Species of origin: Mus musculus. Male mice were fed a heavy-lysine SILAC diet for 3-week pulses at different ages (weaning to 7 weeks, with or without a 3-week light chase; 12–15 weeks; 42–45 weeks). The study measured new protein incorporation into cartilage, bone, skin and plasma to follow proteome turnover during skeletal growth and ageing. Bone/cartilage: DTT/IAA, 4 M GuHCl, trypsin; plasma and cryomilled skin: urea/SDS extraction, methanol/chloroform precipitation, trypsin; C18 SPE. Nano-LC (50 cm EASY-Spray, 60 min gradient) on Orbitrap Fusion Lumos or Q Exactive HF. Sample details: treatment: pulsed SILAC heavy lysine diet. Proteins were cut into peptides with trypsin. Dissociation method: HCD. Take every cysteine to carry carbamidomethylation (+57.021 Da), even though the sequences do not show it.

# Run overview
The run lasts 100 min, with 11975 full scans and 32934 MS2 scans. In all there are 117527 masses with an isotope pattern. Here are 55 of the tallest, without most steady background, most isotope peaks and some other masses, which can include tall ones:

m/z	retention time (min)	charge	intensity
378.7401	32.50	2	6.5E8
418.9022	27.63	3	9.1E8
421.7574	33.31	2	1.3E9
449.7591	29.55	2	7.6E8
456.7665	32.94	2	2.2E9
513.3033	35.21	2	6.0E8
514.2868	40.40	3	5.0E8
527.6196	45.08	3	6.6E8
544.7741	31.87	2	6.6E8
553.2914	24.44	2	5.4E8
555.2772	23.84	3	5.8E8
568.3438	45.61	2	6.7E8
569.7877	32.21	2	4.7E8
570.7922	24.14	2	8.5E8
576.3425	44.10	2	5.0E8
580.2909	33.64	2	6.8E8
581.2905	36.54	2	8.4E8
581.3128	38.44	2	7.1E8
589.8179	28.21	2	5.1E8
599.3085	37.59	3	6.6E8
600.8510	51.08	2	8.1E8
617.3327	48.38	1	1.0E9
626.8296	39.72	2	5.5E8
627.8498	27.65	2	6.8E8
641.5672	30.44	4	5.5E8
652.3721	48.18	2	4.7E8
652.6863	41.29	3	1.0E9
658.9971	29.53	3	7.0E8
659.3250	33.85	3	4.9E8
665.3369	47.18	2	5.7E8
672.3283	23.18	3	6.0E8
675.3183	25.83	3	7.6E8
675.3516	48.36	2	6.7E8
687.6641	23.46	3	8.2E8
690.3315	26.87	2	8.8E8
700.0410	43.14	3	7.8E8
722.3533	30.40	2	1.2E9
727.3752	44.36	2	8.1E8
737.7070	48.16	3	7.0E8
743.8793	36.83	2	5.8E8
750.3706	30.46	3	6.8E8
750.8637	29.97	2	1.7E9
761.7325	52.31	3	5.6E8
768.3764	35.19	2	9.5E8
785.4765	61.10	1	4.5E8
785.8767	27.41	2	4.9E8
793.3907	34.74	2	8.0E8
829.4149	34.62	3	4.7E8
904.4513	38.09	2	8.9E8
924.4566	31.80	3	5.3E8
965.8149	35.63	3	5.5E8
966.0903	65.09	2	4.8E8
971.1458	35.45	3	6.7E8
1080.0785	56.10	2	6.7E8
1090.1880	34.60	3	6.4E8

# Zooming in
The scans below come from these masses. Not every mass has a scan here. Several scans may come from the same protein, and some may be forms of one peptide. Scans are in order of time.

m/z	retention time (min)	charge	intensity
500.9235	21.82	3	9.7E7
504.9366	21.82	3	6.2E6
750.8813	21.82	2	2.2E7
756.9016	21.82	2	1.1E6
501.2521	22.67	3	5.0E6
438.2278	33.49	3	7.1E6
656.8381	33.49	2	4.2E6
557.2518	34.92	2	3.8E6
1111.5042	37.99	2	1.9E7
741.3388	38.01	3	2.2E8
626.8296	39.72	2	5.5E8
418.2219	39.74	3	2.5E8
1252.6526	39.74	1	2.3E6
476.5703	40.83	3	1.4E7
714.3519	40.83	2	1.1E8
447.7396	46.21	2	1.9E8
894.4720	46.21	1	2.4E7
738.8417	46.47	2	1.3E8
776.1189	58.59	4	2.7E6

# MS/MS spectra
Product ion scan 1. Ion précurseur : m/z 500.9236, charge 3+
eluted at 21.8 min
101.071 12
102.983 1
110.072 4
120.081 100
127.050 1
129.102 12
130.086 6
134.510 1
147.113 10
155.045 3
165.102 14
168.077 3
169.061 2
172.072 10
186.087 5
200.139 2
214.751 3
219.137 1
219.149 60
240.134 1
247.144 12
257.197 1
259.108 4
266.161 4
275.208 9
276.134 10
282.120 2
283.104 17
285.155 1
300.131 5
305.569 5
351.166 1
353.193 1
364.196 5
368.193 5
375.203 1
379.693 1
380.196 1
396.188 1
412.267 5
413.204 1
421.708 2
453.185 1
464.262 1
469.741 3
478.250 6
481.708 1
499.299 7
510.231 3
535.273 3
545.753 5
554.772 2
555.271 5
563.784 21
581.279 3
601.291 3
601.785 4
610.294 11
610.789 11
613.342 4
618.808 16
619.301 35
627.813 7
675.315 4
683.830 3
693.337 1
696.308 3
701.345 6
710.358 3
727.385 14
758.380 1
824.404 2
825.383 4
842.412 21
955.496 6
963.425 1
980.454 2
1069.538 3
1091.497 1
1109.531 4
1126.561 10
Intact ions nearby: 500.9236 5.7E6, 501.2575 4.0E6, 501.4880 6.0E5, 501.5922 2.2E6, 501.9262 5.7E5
Top hit: VFQGNLDNNSHKK
Estimated confidence: 99%
Alternative assignments: none found
Peak assignments: imm Q at 101.071, imm H at 110.072, imm F at 120.081, y1-H2O at 129.102, y1-NH3 at 130.086, y1 at 147.113, int. GN at 172.072, int. QG at 186.087, a2 at 219.149, b2 at 247.144, y2-H2O at 257.197, int. HK at 266.161, y2 at 275.208, int. FQ at 276.134, int. GNL at 285.155, int. QGN at 300.131, int. SHK at 353.193, y6++ at 364.196, b3 at 375.203, y3 at 412.267, y7++ at 421.708, int. NNSH at 453.185, y8-NH3++ at 469.741, y8++ at 478.250, y4 at 499.299, y9++ at 535.273, y10-NH3++ at 555.271, y10++ at 563.784, y5 at 613.342, y11-H2O++ at 618.808, y11-NH3++ at 619.301, y11++ at 627.813, y12++ at 701.345, y6-NH3 at 710.358, y6 at 727.385, y7-H2O at 824.404, y7-NH3 at 825.383, y7 at 842.412, y8 at 955.496, y9 at 1069.538, y10-NH3 at 1109.531, y10 at 1126.561

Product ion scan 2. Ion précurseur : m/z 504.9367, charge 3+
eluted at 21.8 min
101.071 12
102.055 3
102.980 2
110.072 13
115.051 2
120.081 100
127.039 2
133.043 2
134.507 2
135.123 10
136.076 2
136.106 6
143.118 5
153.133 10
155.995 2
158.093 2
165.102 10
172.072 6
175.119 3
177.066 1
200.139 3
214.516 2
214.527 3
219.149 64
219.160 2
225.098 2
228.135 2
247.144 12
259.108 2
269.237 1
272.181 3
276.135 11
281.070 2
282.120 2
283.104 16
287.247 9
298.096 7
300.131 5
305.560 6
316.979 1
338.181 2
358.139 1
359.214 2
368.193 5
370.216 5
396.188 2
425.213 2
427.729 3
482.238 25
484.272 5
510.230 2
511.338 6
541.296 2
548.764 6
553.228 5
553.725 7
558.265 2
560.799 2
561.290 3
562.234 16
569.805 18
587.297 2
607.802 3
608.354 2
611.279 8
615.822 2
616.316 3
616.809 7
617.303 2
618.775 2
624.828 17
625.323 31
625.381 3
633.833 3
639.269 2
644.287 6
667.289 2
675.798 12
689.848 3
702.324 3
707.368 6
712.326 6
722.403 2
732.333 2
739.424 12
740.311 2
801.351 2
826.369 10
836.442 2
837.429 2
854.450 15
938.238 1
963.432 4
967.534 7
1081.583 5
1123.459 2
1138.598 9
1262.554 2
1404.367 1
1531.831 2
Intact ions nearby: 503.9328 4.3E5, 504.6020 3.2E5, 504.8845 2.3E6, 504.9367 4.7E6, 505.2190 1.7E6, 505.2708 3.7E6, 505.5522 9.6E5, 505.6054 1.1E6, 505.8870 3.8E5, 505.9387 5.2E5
Against scan 1, the neutral mass is about 12.04 Da heavier. Recurring here: that scan's b2. Shifted by that mass, divided by the ion's charge: scan 1's y2 to 287.247, y4 to 511.338, y5 to 625.381, y6 to 739.424, y6++ to 370.216.
Top hit: VFQGNLDNNSHK[Label:13C(6)]K[Label:13C(6)]
Estimated confidence: 99%
Alternative assignments: none found
Peak assignments: imm Q at 101.071, imm H at 110.072, imm F at 120.081, y1-H2O at 135.123, y1-NH3 at 136.106, y1 at 153.133, int. GN at 172.072, int. NL-CO at 200.139, a2 at 219.149, int. SH at 225.098, int. NL at 228.135, b2 at 247.144, y2-H2O at 269.237, int. HK[Label:13C(6)] at 272.181, int. FQ at 276.135, y2 at 287.247, int. QGN at 300.131, int. SHK[Label:13C(6)] at 359.214, y6++ at 370.216, y7++ at 427.729, y8++ at 484.272, y4 at 511.338, y9++ at 541.296, y10-H2O++ at 560.799, y10-NH3++ at 561.290, y10++ at 569.805, y5-NH3 at 608.354, y11-H2O++ at 624.828, y11-NH3++ at 625.323, y5 at 625.381, y11++ at 633.833, y12++ at 707.368, y6-NH3 at 722.403, y6 at 739.424, y7-H2O at 836.442, y7-NH3 at 837.429, y7 at 854.450, y8 at 967.534, y9 at 1081.583, y10 at 1138.598

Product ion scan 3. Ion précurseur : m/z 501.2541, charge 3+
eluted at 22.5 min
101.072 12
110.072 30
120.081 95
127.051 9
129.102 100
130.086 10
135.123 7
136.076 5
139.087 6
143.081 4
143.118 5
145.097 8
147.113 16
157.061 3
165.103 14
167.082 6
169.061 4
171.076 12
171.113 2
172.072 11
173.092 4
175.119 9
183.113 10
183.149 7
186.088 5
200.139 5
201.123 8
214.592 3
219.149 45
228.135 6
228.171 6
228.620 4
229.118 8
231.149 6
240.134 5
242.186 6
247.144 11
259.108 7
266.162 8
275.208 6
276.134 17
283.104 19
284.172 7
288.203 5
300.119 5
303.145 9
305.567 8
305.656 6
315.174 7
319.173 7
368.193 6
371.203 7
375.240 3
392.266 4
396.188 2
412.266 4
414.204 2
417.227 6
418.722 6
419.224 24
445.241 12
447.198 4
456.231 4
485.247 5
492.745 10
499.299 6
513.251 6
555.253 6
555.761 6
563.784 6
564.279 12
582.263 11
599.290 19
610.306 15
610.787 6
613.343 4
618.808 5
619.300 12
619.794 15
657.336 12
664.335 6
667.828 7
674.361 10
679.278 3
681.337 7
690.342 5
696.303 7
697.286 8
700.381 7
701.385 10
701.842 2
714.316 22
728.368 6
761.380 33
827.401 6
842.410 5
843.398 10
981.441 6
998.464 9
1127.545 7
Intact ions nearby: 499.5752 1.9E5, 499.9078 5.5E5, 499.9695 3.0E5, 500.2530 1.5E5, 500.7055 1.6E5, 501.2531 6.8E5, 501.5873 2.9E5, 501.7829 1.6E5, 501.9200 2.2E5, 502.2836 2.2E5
Against scan 1, this peptide measures about 0.99 Da heavier. The peaks in common include scan 1's b2, y1, y2, y3, y4 and y5. Shifted by that mass, divided by the ion's charge: scan 1's y6 to 728.368, y7 to 843.398, y10 to 1127.545, y10++ to 564.279, y12++ to 701.842.
Top hit: VFQGNLDN[Deamidated]NSHKK
Estimated confidence: 80%
Alternative assignments: none found
Peak assignments: imm Q at 101.072, imm H at 110.072, imm F at 120.081, y1-H2O at 129.102, y1-NH3 at 130.086, y1 at 147.113, a2 at 219.149, b2 at 247.144, y2 at 275.208, y3 at 412.266, int. FQGN at 447.198, y4 at 499.299, y10-NH3++ at 555.761, y10++ at 564.279, y5 at 613.343, y11-H2O++ at 619.300, y11-NH3++ at 619.794, y12++ at 701.842, y6 at 728.368, y7 at 843.398, y10 at 1127.545

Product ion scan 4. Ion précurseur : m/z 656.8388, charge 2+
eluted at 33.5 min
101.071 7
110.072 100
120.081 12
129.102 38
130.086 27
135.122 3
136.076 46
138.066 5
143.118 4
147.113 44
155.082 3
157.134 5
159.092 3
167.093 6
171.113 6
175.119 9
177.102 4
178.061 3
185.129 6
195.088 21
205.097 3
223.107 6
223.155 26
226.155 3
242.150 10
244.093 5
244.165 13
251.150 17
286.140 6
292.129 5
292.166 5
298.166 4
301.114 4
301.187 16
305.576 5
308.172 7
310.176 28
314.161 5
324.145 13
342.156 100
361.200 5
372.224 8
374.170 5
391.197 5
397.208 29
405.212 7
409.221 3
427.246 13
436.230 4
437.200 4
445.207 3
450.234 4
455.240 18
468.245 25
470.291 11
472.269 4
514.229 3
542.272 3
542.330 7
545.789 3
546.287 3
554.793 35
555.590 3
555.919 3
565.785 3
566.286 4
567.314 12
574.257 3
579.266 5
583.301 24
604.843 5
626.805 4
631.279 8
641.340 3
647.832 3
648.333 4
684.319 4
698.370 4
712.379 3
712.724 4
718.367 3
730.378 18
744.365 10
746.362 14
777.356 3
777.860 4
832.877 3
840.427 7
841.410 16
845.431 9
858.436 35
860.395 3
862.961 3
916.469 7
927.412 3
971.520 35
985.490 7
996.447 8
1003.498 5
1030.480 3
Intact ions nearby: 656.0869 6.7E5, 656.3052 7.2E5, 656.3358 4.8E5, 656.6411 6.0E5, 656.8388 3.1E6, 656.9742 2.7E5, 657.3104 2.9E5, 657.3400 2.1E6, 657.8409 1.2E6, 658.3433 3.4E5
Top hit: FGHIQYVASYK
Estimated confidence: 99%
Alternative assignments: none found
Peak assignments: imm Q at 101.071, imm H at 110.072, imm F at 120.081, y1-H2O at 129.102, y1-NH3 at 130.086, imm Y at 136.076, int. VA-CO at 143.118, y1 at 147.113, int. GH-CO at 167.093, int. VA at 171.113, a2 at 177.102, int. GH at 195.088, b2 at 205.097, int. HI-CO at 223.155, int. IQ at 242.150, int. HI at 251.150, int. QY at 292.129, y2-H2O at 292.166, int. GHI at 308.172, y2 at 310.176, a3 at 314.161, b3-H2O at 324.145, b3 at 342.156, int. QYV at 391.197, y3 at 397.208, int. IQY at 405.212, a4 at 427.246, int. GHIQ at 436.230, y4-H2O at 450.234, b4 at 455.240, y4 at 468.245, int. HIQY at 542.272, y9-H2O++ at 545.789, y9-H2O++ isotope at 546.287, y9++ at 554.793, y5 at 567.314, b5 at 583.301, precursor-H2O++ at 647.832, precursor-H2O++ isotope at 648.333, a6 at 718.367, y6 at 730.378, b6 at 746.362, y7-H2O at 840.427, y7-NH3 at 841.410, b7 at 845.431, y7 at 858.436, b8 at 916.469, y8 at 971.520, b9-H2O at 985.490, b9 at 1003.498

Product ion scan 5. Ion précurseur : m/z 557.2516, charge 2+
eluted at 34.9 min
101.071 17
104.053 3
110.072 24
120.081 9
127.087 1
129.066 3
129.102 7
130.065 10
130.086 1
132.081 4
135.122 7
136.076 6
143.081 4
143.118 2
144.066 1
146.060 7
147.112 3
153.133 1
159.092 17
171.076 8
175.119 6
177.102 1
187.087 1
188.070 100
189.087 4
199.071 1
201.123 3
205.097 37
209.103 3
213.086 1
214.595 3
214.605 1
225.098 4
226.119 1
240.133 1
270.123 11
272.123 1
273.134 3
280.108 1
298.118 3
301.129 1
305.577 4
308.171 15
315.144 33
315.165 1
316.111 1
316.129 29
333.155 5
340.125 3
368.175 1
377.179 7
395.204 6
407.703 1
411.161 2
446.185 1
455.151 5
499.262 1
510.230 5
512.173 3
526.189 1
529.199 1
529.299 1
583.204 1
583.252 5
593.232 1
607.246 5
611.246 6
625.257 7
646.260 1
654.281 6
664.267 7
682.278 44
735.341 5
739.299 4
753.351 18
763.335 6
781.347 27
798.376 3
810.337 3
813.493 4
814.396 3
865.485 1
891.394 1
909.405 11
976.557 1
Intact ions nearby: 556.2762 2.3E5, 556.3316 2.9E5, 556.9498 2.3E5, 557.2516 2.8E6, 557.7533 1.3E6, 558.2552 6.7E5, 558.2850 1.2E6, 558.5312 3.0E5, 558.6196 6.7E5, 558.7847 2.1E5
Top hit: VAHSDDGVQW
Estimated confidence: 99%
Alternative assignments: none found
Peak assignments: imm Q at 101.071, imm H at 110.072, a2 at 143.118, imm W at 159.092, y1-H2O at 187.087, y1 at 205.097, int. DGV at 272.123, b3 at 308.171, y2-H2O at 315.144, y2-NH3 at 316.129, y2 at 333.155, int. HSD at 340.125, b4 at 395.204, int. AHSD at 411.161, int. HSDD at 455.151, b5 at 510.230, b6-H2O at 607.246, b6 at 625.257, a7 at 654.281, b7-H2O at 664.267, b7 at 682.278, a8 at 753.351, b8-H2O at 763.335, b8 at 781.347, b9-H2O at 891.394, b9 at 909.405

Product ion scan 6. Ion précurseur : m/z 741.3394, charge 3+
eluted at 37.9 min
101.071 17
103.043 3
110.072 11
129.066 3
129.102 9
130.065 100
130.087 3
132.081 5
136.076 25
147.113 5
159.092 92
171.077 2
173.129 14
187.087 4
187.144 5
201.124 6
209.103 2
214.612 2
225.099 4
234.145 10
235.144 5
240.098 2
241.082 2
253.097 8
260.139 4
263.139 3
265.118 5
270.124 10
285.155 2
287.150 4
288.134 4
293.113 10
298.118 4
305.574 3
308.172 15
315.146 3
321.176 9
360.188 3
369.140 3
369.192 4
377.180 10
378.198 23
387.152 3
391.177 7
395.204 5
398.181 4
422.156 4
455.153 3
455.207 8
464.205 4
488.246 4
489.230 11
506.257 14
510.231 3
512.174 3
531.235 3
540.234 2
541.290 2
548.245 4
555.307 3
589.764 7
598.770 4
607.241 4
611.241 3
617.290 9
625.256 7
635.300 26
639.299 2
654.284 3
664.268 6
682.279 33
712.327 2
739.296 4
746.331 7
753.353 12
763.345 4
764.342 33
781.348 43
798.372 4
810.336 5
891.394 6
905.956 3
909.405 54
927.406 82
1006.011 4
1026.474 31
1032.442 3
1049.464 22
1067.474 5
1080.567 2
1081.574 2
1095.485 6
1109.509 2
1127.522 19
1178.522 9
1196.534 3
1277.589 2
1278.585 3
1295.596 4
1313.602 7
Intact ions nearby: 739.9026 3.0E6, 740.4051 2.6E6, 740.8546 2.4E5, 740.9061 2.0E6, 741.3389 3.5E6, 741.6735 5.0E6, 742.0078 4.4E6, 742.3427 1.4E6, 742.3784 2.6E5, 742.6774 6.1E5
Against scan 5, the neutral mass is about 1108.51 Da heavier. Recurring here: that scan's b3, b4, b5, b6, b7, b8 and b9. Moved by the same mass: scan 5's y1 to 1313.602 (y11 here).
Top hit: VAHSDDGVQWTVYEEQGSSK
Estimated confidence: 99%
Alternative assignments: none found
Peak assignments: imm Q at 101.071, imm H at 110.072, y1-H2O at 129.102, y1-NH3 at 130.087, imm Y at 136.076, y1 at 147.113, imm W at 159.092, int. TV-CO at 173.129, int. TV at 201.124, int. AH at 209.103, int. HS at 225.099, y2 at 234.145, int. VY-CO at 235.144, int. WT-CO at 260.139, int. VY at 263.139, int. YE-CO at 265.118, int. WT-H2O at 270.124, int. GVQ at 285.155, int. QW-CO at 287.150, int. WT at 288.134, int. YE at 293.113, b3 at 308.172, int. QW at 315.146, y3 at 321.176, y4-H2O at 360.188, int. EEQ-H2O at 369.140, y4 at 378.198, int. EEQ at 387.152, b8++ at 391.177, b4 at 395.204, int. YEE at 422.156, int. HSDD at 455.153, b9++ at 455.207, y8++ at 464.205, y5-H2O at 488.246, y5-NH3 at 489.230, y5 at 506.257, b5 at 510.231, b10++ at 548.245, b11-H2O++ at 589.764, b11++ at 598.770, b6-H2O at 607.241, y6-H2O at 617.290, b6 at 625.256, y6 at 635.300, b12-H2O++ at 639.299, a7 at 654.284, b7-H2O at 664.268, b7 at 682.279, y12-H2O++ at 712.327, y7-H2O at 746.331, a8 at 753.353, y7 at 764.342, b8 at 781.348, b9-H2O at 891.394, b9 at 909.405, y8 at 927.406, y9 at 1026.474, b10 at 1095.485, y10-H2O at 1109.509, y10 at 1127.522, b11-H2O at 1178.522, b11 at 1196.534, b12-H2O at 1277.589, b12-NH3 at 1278.585, b12 at 1295.596, y11 at 1313.602

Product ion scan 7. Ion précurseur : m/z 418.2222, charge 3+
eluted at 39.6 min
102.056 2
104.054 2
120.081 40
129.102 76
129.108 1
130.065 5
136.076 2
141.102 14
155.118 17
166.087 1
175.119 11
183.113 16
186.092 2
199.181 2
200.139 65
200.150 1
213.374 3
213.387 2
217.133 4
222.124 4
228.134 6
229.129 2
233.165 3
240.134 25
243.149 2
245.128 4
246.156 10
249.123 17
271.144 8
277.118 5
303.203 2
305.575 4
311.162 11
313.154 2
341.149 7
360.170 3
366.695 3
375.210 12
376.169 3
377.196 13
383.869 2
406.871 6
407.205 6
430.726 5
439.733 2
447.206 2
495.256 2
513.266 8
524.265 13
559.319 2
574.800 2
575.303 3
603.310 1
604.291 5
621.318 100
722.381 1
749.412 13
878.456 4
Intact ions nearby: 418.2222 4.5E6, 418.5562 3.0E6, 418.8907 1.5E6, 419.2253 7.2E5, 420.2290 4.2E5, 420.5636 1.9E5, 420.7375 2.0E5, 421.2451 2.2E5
Top hit: NIFEKPFMAR
Estimated confidence: 99%
Alternative assignments: none found
Peak assignments: imm E at 102.056, imm M at 104.054, imm F at 120.081, y1 at 175.119, a2 at 200.139, int. PF-CO at 217.133, b2 at 228.134, y2-NH3 at 229.129, int. PF at 245.128, y2 at 246.156, int. FE-CO at 249.123, int. FE at 277.118, y5++ at 311.162, y3-NH3 at 360.170, y6-NH3++ at 366.695, int. PFM at 376.169, y3 at 377.196, y7-H2O++ at 430.726, y7++ at 439.733, int. PFMA at 447.206, y8++ at 513.266, y4 at 524.265, y5-NH3 at 604.291, y5 at 621.318, y6 at 749.412, y7 at 878.456

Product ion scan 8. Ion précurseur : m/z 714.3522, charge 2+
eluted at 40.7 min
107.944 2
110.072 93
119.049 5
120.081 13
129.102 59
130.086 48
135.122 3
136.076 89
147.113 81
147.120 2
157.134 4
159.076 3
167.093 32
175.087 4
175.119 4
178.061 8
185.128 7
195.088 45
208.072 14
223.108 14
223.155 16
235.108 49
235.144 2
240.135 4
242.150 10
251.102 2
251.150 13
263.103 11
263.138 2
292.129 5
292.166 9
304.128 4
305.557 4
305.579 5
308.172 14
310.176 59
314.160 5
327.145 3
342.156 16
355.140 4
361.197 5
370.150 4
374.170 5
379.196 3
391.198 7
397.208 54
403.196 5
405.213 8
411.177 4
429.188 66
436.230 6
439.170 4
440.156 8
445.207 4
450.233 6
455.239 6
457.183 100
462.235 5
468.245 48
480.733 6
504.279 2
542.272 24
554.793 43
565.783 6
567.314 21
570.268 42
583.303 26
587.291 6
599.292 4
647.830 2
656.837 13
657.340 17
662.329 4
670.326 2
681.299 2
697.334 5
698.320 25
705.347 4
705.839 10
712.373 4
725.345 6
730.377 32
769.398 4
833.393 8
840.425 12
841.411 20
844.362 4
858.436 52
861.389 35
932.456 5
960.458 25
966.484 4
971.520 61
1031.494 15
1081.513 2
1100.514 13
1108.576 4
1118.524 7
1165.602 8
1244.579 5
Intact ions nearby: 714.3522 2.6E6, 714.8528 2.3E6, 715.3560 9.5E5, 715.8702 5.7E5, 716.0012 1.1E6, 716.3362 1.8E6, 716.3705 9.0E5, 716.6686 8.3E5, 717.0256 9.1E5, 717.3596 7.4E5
Against scan 4, this peptide measures about 115.03 Da heavier. Shared peaks include that scan's y2, y3, y4, y5, y6, y7, y8 and y9++. Moved by the same mass: that scan's b3 to 457.183 (b4 here), b4 to 570.268 (b5 here), b5 to 698.320 (b6 here), b6 to 861.389 (b7 here), b7 to 960.458 (b8 here).
Top hit: DFGHIQYVASYK
Estimated confidence: 99%
Alternative assignments: none found
Peak assignments: imm H at 110.072, imm F at 120.081, y1-H2O at 129.102, y1-NH3 at 130.086, imm Y at 136.076, y1 at 147.113, int. AS at 159.076, int. GH-CO at 167.093, int. GH at 195.088, int. SY-CO at 223.108, int. HI-CO at 223.155, a2 at 235.108, int. YV-CO at 235.144, int. IQ at 242.150, int. SY at 251.102, int. HI at 251.150, b2 at 263.103, int. YV at 263.138, a3 at 292.129, y2-H2O at 292.166, int. GHI at 308.172, y2 at 310.176, int. FGH at 342.156, y3-H2O at 379.196, int. QYV at 391.198, y3 at 397.208, int. IQY at 405.213, a4 at 429.188, int. GHIQ at 436.230, b4-H2O at 439.170, y4-H2O at 450.233, int. FGHI at 455.239, b4 at 457.183, int. QYVA at 462.235, y4 at 468.245, b8++ at 480.733, int. IQYV at 504.279, a5 at 542.272, y9++ at 554.793, y5 at 567.314, b5 at 570.268, y10++ at 583.303, y11-H2O++ at 647.830, y11++ at 656.837, y11++ isotope at 657.340, a6 at 670.326, b6-NH3 at 681.299, b6 at 698.320, precursor-H2O++ at 705.347, precursor-NH3++ at 705.839, y6-H2O at 712.373, y6 at 730.377, a7 at 833.393, y7-H2O at 840.425, y7-NH3 at 841.411, b7-NH3 at 844.362, y7 at 858.436, b7 at 861.389, b8 at 960.458, y8 at 971.520, b9 at 1031.494, b10-H2O at 1100.514, y9 at 1108.576, b10 at 1118.524, y10 at 1165.602

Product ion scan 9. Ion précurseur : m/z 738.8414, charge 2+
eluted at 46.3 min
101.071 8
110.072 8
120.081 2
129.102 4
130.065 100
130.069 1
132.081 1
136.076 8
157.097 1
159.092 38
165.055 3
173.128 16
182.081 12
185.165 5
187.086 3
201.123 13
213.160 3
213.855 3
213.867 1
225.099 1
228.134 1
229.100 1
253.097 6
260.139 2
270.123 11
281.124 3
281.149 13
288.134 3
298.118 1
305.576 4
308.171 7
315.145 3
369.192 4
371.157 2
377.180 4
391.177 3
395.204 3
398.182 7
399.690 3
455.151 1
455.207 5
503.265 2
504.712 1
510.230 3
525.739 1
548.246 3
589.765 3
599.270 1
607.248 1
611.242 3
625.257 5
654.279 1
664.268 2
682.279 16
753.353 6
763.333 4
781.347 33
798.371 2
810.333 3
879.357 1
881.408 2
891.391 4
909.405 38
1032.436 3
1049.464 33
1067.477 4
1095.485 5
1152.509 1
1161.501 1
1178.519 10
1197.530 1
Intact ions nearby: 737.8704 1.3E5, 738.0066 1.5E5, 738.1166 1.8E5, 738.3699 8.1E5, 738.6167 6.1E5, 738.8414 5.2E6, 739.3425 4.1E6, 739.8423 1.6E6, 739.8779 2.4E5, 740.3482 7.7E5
Compared with scan 5, this peptide measures about 363.18 Da heavier. The peaks in common include scan 5's b3, b4, b5, b6, b7, b8 and b9.
Top hit: VAHSDDGVQWTVY
Estimated confidence: 99%
Alternative assignments: none found
Peak assignments: imm Q at 101.071, imm H at 110.072, int. GV-CO at 129.102, imm Y at 136.076, int. GV at 157.097, imm W at 159.092, int. TV-CO at 173.128, y1 at 182.081, int. TV at 201.123, int. HS at 225.099, int. VQ at 228.134, int. WT-CO at 260.139, int. WT-H2O at 270.123, y2 at 281.149, int. WT at 288.134, b3 at 308.171, int. QW at 315.145, b8++ at 391.177, b4 at 395.204, int. HSDD at 455.151, b9++ at 455.207, b5 at 510.230, b10++ at 548.246, b11-H2O++ at 589.765, b6-H2O at 607.248, b6 at 625.257, a7 at 654.279, b7-H2O at 664.268, b7 at 682.279, a8 at 753.353, b8-H2O at 763.333, b8 at 781.347, a9 at 881.408, b9-H2O at 891.391, b9 at 909.405, b10 at 1095.485, b11-H2O at 1178.519

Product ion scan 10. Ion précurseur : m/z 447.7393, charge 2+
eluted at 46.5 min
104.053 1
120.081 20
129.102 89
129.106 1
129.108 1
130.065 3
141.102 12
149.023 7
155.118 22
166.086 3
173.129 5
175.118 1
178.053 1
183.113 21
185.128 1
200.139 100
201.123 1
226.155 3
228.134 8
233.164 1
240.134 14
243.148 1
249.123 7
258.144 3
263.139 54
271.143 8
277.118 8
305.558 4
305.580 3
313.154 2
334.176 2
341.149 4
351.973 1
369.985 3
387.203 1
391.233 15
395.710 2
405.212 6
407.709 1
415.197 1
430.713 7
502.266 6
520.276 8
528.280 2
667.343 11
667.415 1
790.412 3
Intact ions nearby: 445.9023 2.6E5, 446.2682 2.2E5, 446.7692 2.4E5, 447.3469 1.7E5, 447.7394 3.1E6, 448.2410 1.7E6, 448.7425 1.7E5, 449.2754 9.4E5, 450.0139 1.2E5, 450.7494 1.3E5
Relative to scan 7, the neutral mass is about 358.18 Da lighter. Recurring here: that scan's b2. Moved by the same mass, divided by the ion's charge: scan 7's y4 to 166.086 (y1 here), y5 to 263.139 (y2 here), y6 to 391.233 (y3 here), y7 to 520.276 (y4 here), y8++ to 334.176 (y5++ here).
Top hit: NIFEKPF
Estimated confidence: 98%
Alternative assignments: none found
Peak assignments: imm F at 120.081, y1 at 166.086, a2 at 200.139, int. KP at 226.155, b2 at 228.134, int. EK-H2O at 240.134, int. FE-CO at 249.123, int. EK at 258.144, y2 at 263.139, int. FE at 277.118, y5++ at 334.176, int. FEK-H2O at 387.203, y3 at 391.233, int. FEK at 405.212, y4-H2O at 502.266, y4 at 520.276, y5 at 667.343

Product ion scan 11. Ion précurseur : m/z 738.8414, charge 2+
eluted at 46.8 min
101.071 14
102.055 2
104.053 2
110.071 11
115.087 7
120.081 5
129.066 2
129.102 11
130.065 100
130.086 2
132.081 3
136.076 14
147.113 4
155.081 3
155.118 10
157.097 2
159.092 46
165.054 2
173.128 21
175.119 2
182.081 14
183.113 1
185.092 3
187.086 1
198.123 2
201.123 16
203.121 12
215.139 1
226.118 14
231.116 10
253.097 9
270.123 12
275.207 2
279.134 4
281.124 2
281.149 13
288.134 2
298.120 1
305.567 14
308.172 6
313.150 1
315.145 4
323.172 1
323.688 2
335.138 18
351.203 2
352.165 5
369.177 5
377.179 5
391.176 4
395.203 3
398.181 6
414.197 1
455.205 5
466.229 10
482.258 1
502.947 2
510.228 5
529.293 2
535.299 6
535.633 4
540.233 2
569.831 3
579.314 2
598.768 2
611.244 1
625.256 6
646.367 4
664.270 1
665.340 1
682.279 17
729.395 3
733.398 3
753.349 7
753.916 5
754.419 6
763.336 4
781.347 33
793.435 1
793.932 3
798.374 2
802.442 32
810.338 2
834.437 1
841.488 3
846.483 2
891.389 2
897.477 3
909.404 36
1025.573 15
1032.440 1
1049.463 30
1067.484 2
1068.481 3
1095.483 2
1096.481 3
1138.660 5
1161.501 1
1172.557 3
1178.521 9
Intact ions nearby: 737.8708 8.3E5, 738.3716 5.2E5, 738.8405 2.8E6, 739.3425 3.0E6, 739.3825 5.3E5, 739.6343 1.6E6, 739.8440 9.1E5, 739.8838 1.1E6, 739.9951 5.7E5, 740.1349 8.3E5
Same precursor as scan 9 and at about the same time. The peaks in common include scan 9's b7, b8, b8++, b9, b9++, b10, y1 and y2.
Top hit: VAHSDDGVQWTVY
Estimated confidence: 99%
Alternative assignments: none found
Peak assignments: imm Q at 101.071, imm H at 110.071, imm Y at 136.076, imm W at 159.092, y1 at 182.081, y2 at 281.149, b3 at 308.172, b8++ at 391.176, b4 at 395.203, b9++ at 455.205, b5 at 510.228, b11++ at 598.768, b6 at 625.256, b7-H2O at 664.270, b7 at 682.279, a8 at 753.349, b8-H2O at 763.336, b8 at 781.347, b9-H2O at 891.389, b9 at 909.404, a10 at 1067.484, b10 at 1095.483, b11-H2O at 1178.521

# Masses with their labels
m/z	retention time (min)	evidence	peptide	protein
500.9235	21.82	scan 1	VFQGNLDNNSHKK	Mfge8
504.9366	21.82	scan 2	VFQGNLDNNSHK[Label:13C(6)]K[Label:13C(6)]	Mfge8
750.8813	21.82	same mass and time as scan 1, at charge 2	VFQGNLDNNSHKK	Mfge8
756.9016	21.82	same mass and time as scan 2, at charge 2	VFQGNLDNNSHK[Label:13C(6)]K[Label:13C(6)]	Mfge8
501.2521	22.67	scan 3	VFQGNLDN[Deamidated]NSHKK (uncertain)	Mfge8, if the peptide is right
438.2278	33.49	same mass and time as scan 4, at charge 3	FGHIQYVASYK	Mfge8
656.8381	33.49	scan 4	FGHIQYVASYK	Mfge8
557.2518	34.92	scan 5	VAHSDDGVQW	Mfge8
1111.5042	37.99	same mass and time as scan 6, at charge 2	VAHSDDGVQWTVYEEQGSSK	Mfge8
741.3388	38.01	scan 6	VAHSDDGVQWTVYEEQGSSK	Mfge8
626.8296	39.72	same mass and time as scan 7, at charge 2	NIFEKPFMAR	Mfge8
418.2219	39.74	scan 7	NIFEKPFMAR	Mfge8
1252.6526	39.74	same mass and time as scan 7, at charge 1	NIFEKPFMAR	Mfge8
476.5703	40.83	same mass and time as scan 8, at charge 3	DFGHIQYVASYK	Mfge8
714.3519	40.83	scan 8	DFGHIQYVASYK	Mfge8
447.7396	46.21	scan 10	NIFEKPF	Mfge8
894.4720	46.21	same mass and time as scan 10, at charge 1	NIFEKPF	Mfge8
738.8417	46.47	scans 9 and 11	VAHSDDGVQWTVY	Mfge8
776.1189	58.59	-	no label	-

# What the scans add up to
- Scans 1, 2, 4, 5, 6, 7, 8, 9, 10 and 11: 8 peptides of Lactadherin (Mfge8, P21956). These scans cover residues 387-441 of its 463 residues. Scan 3 may belong here too.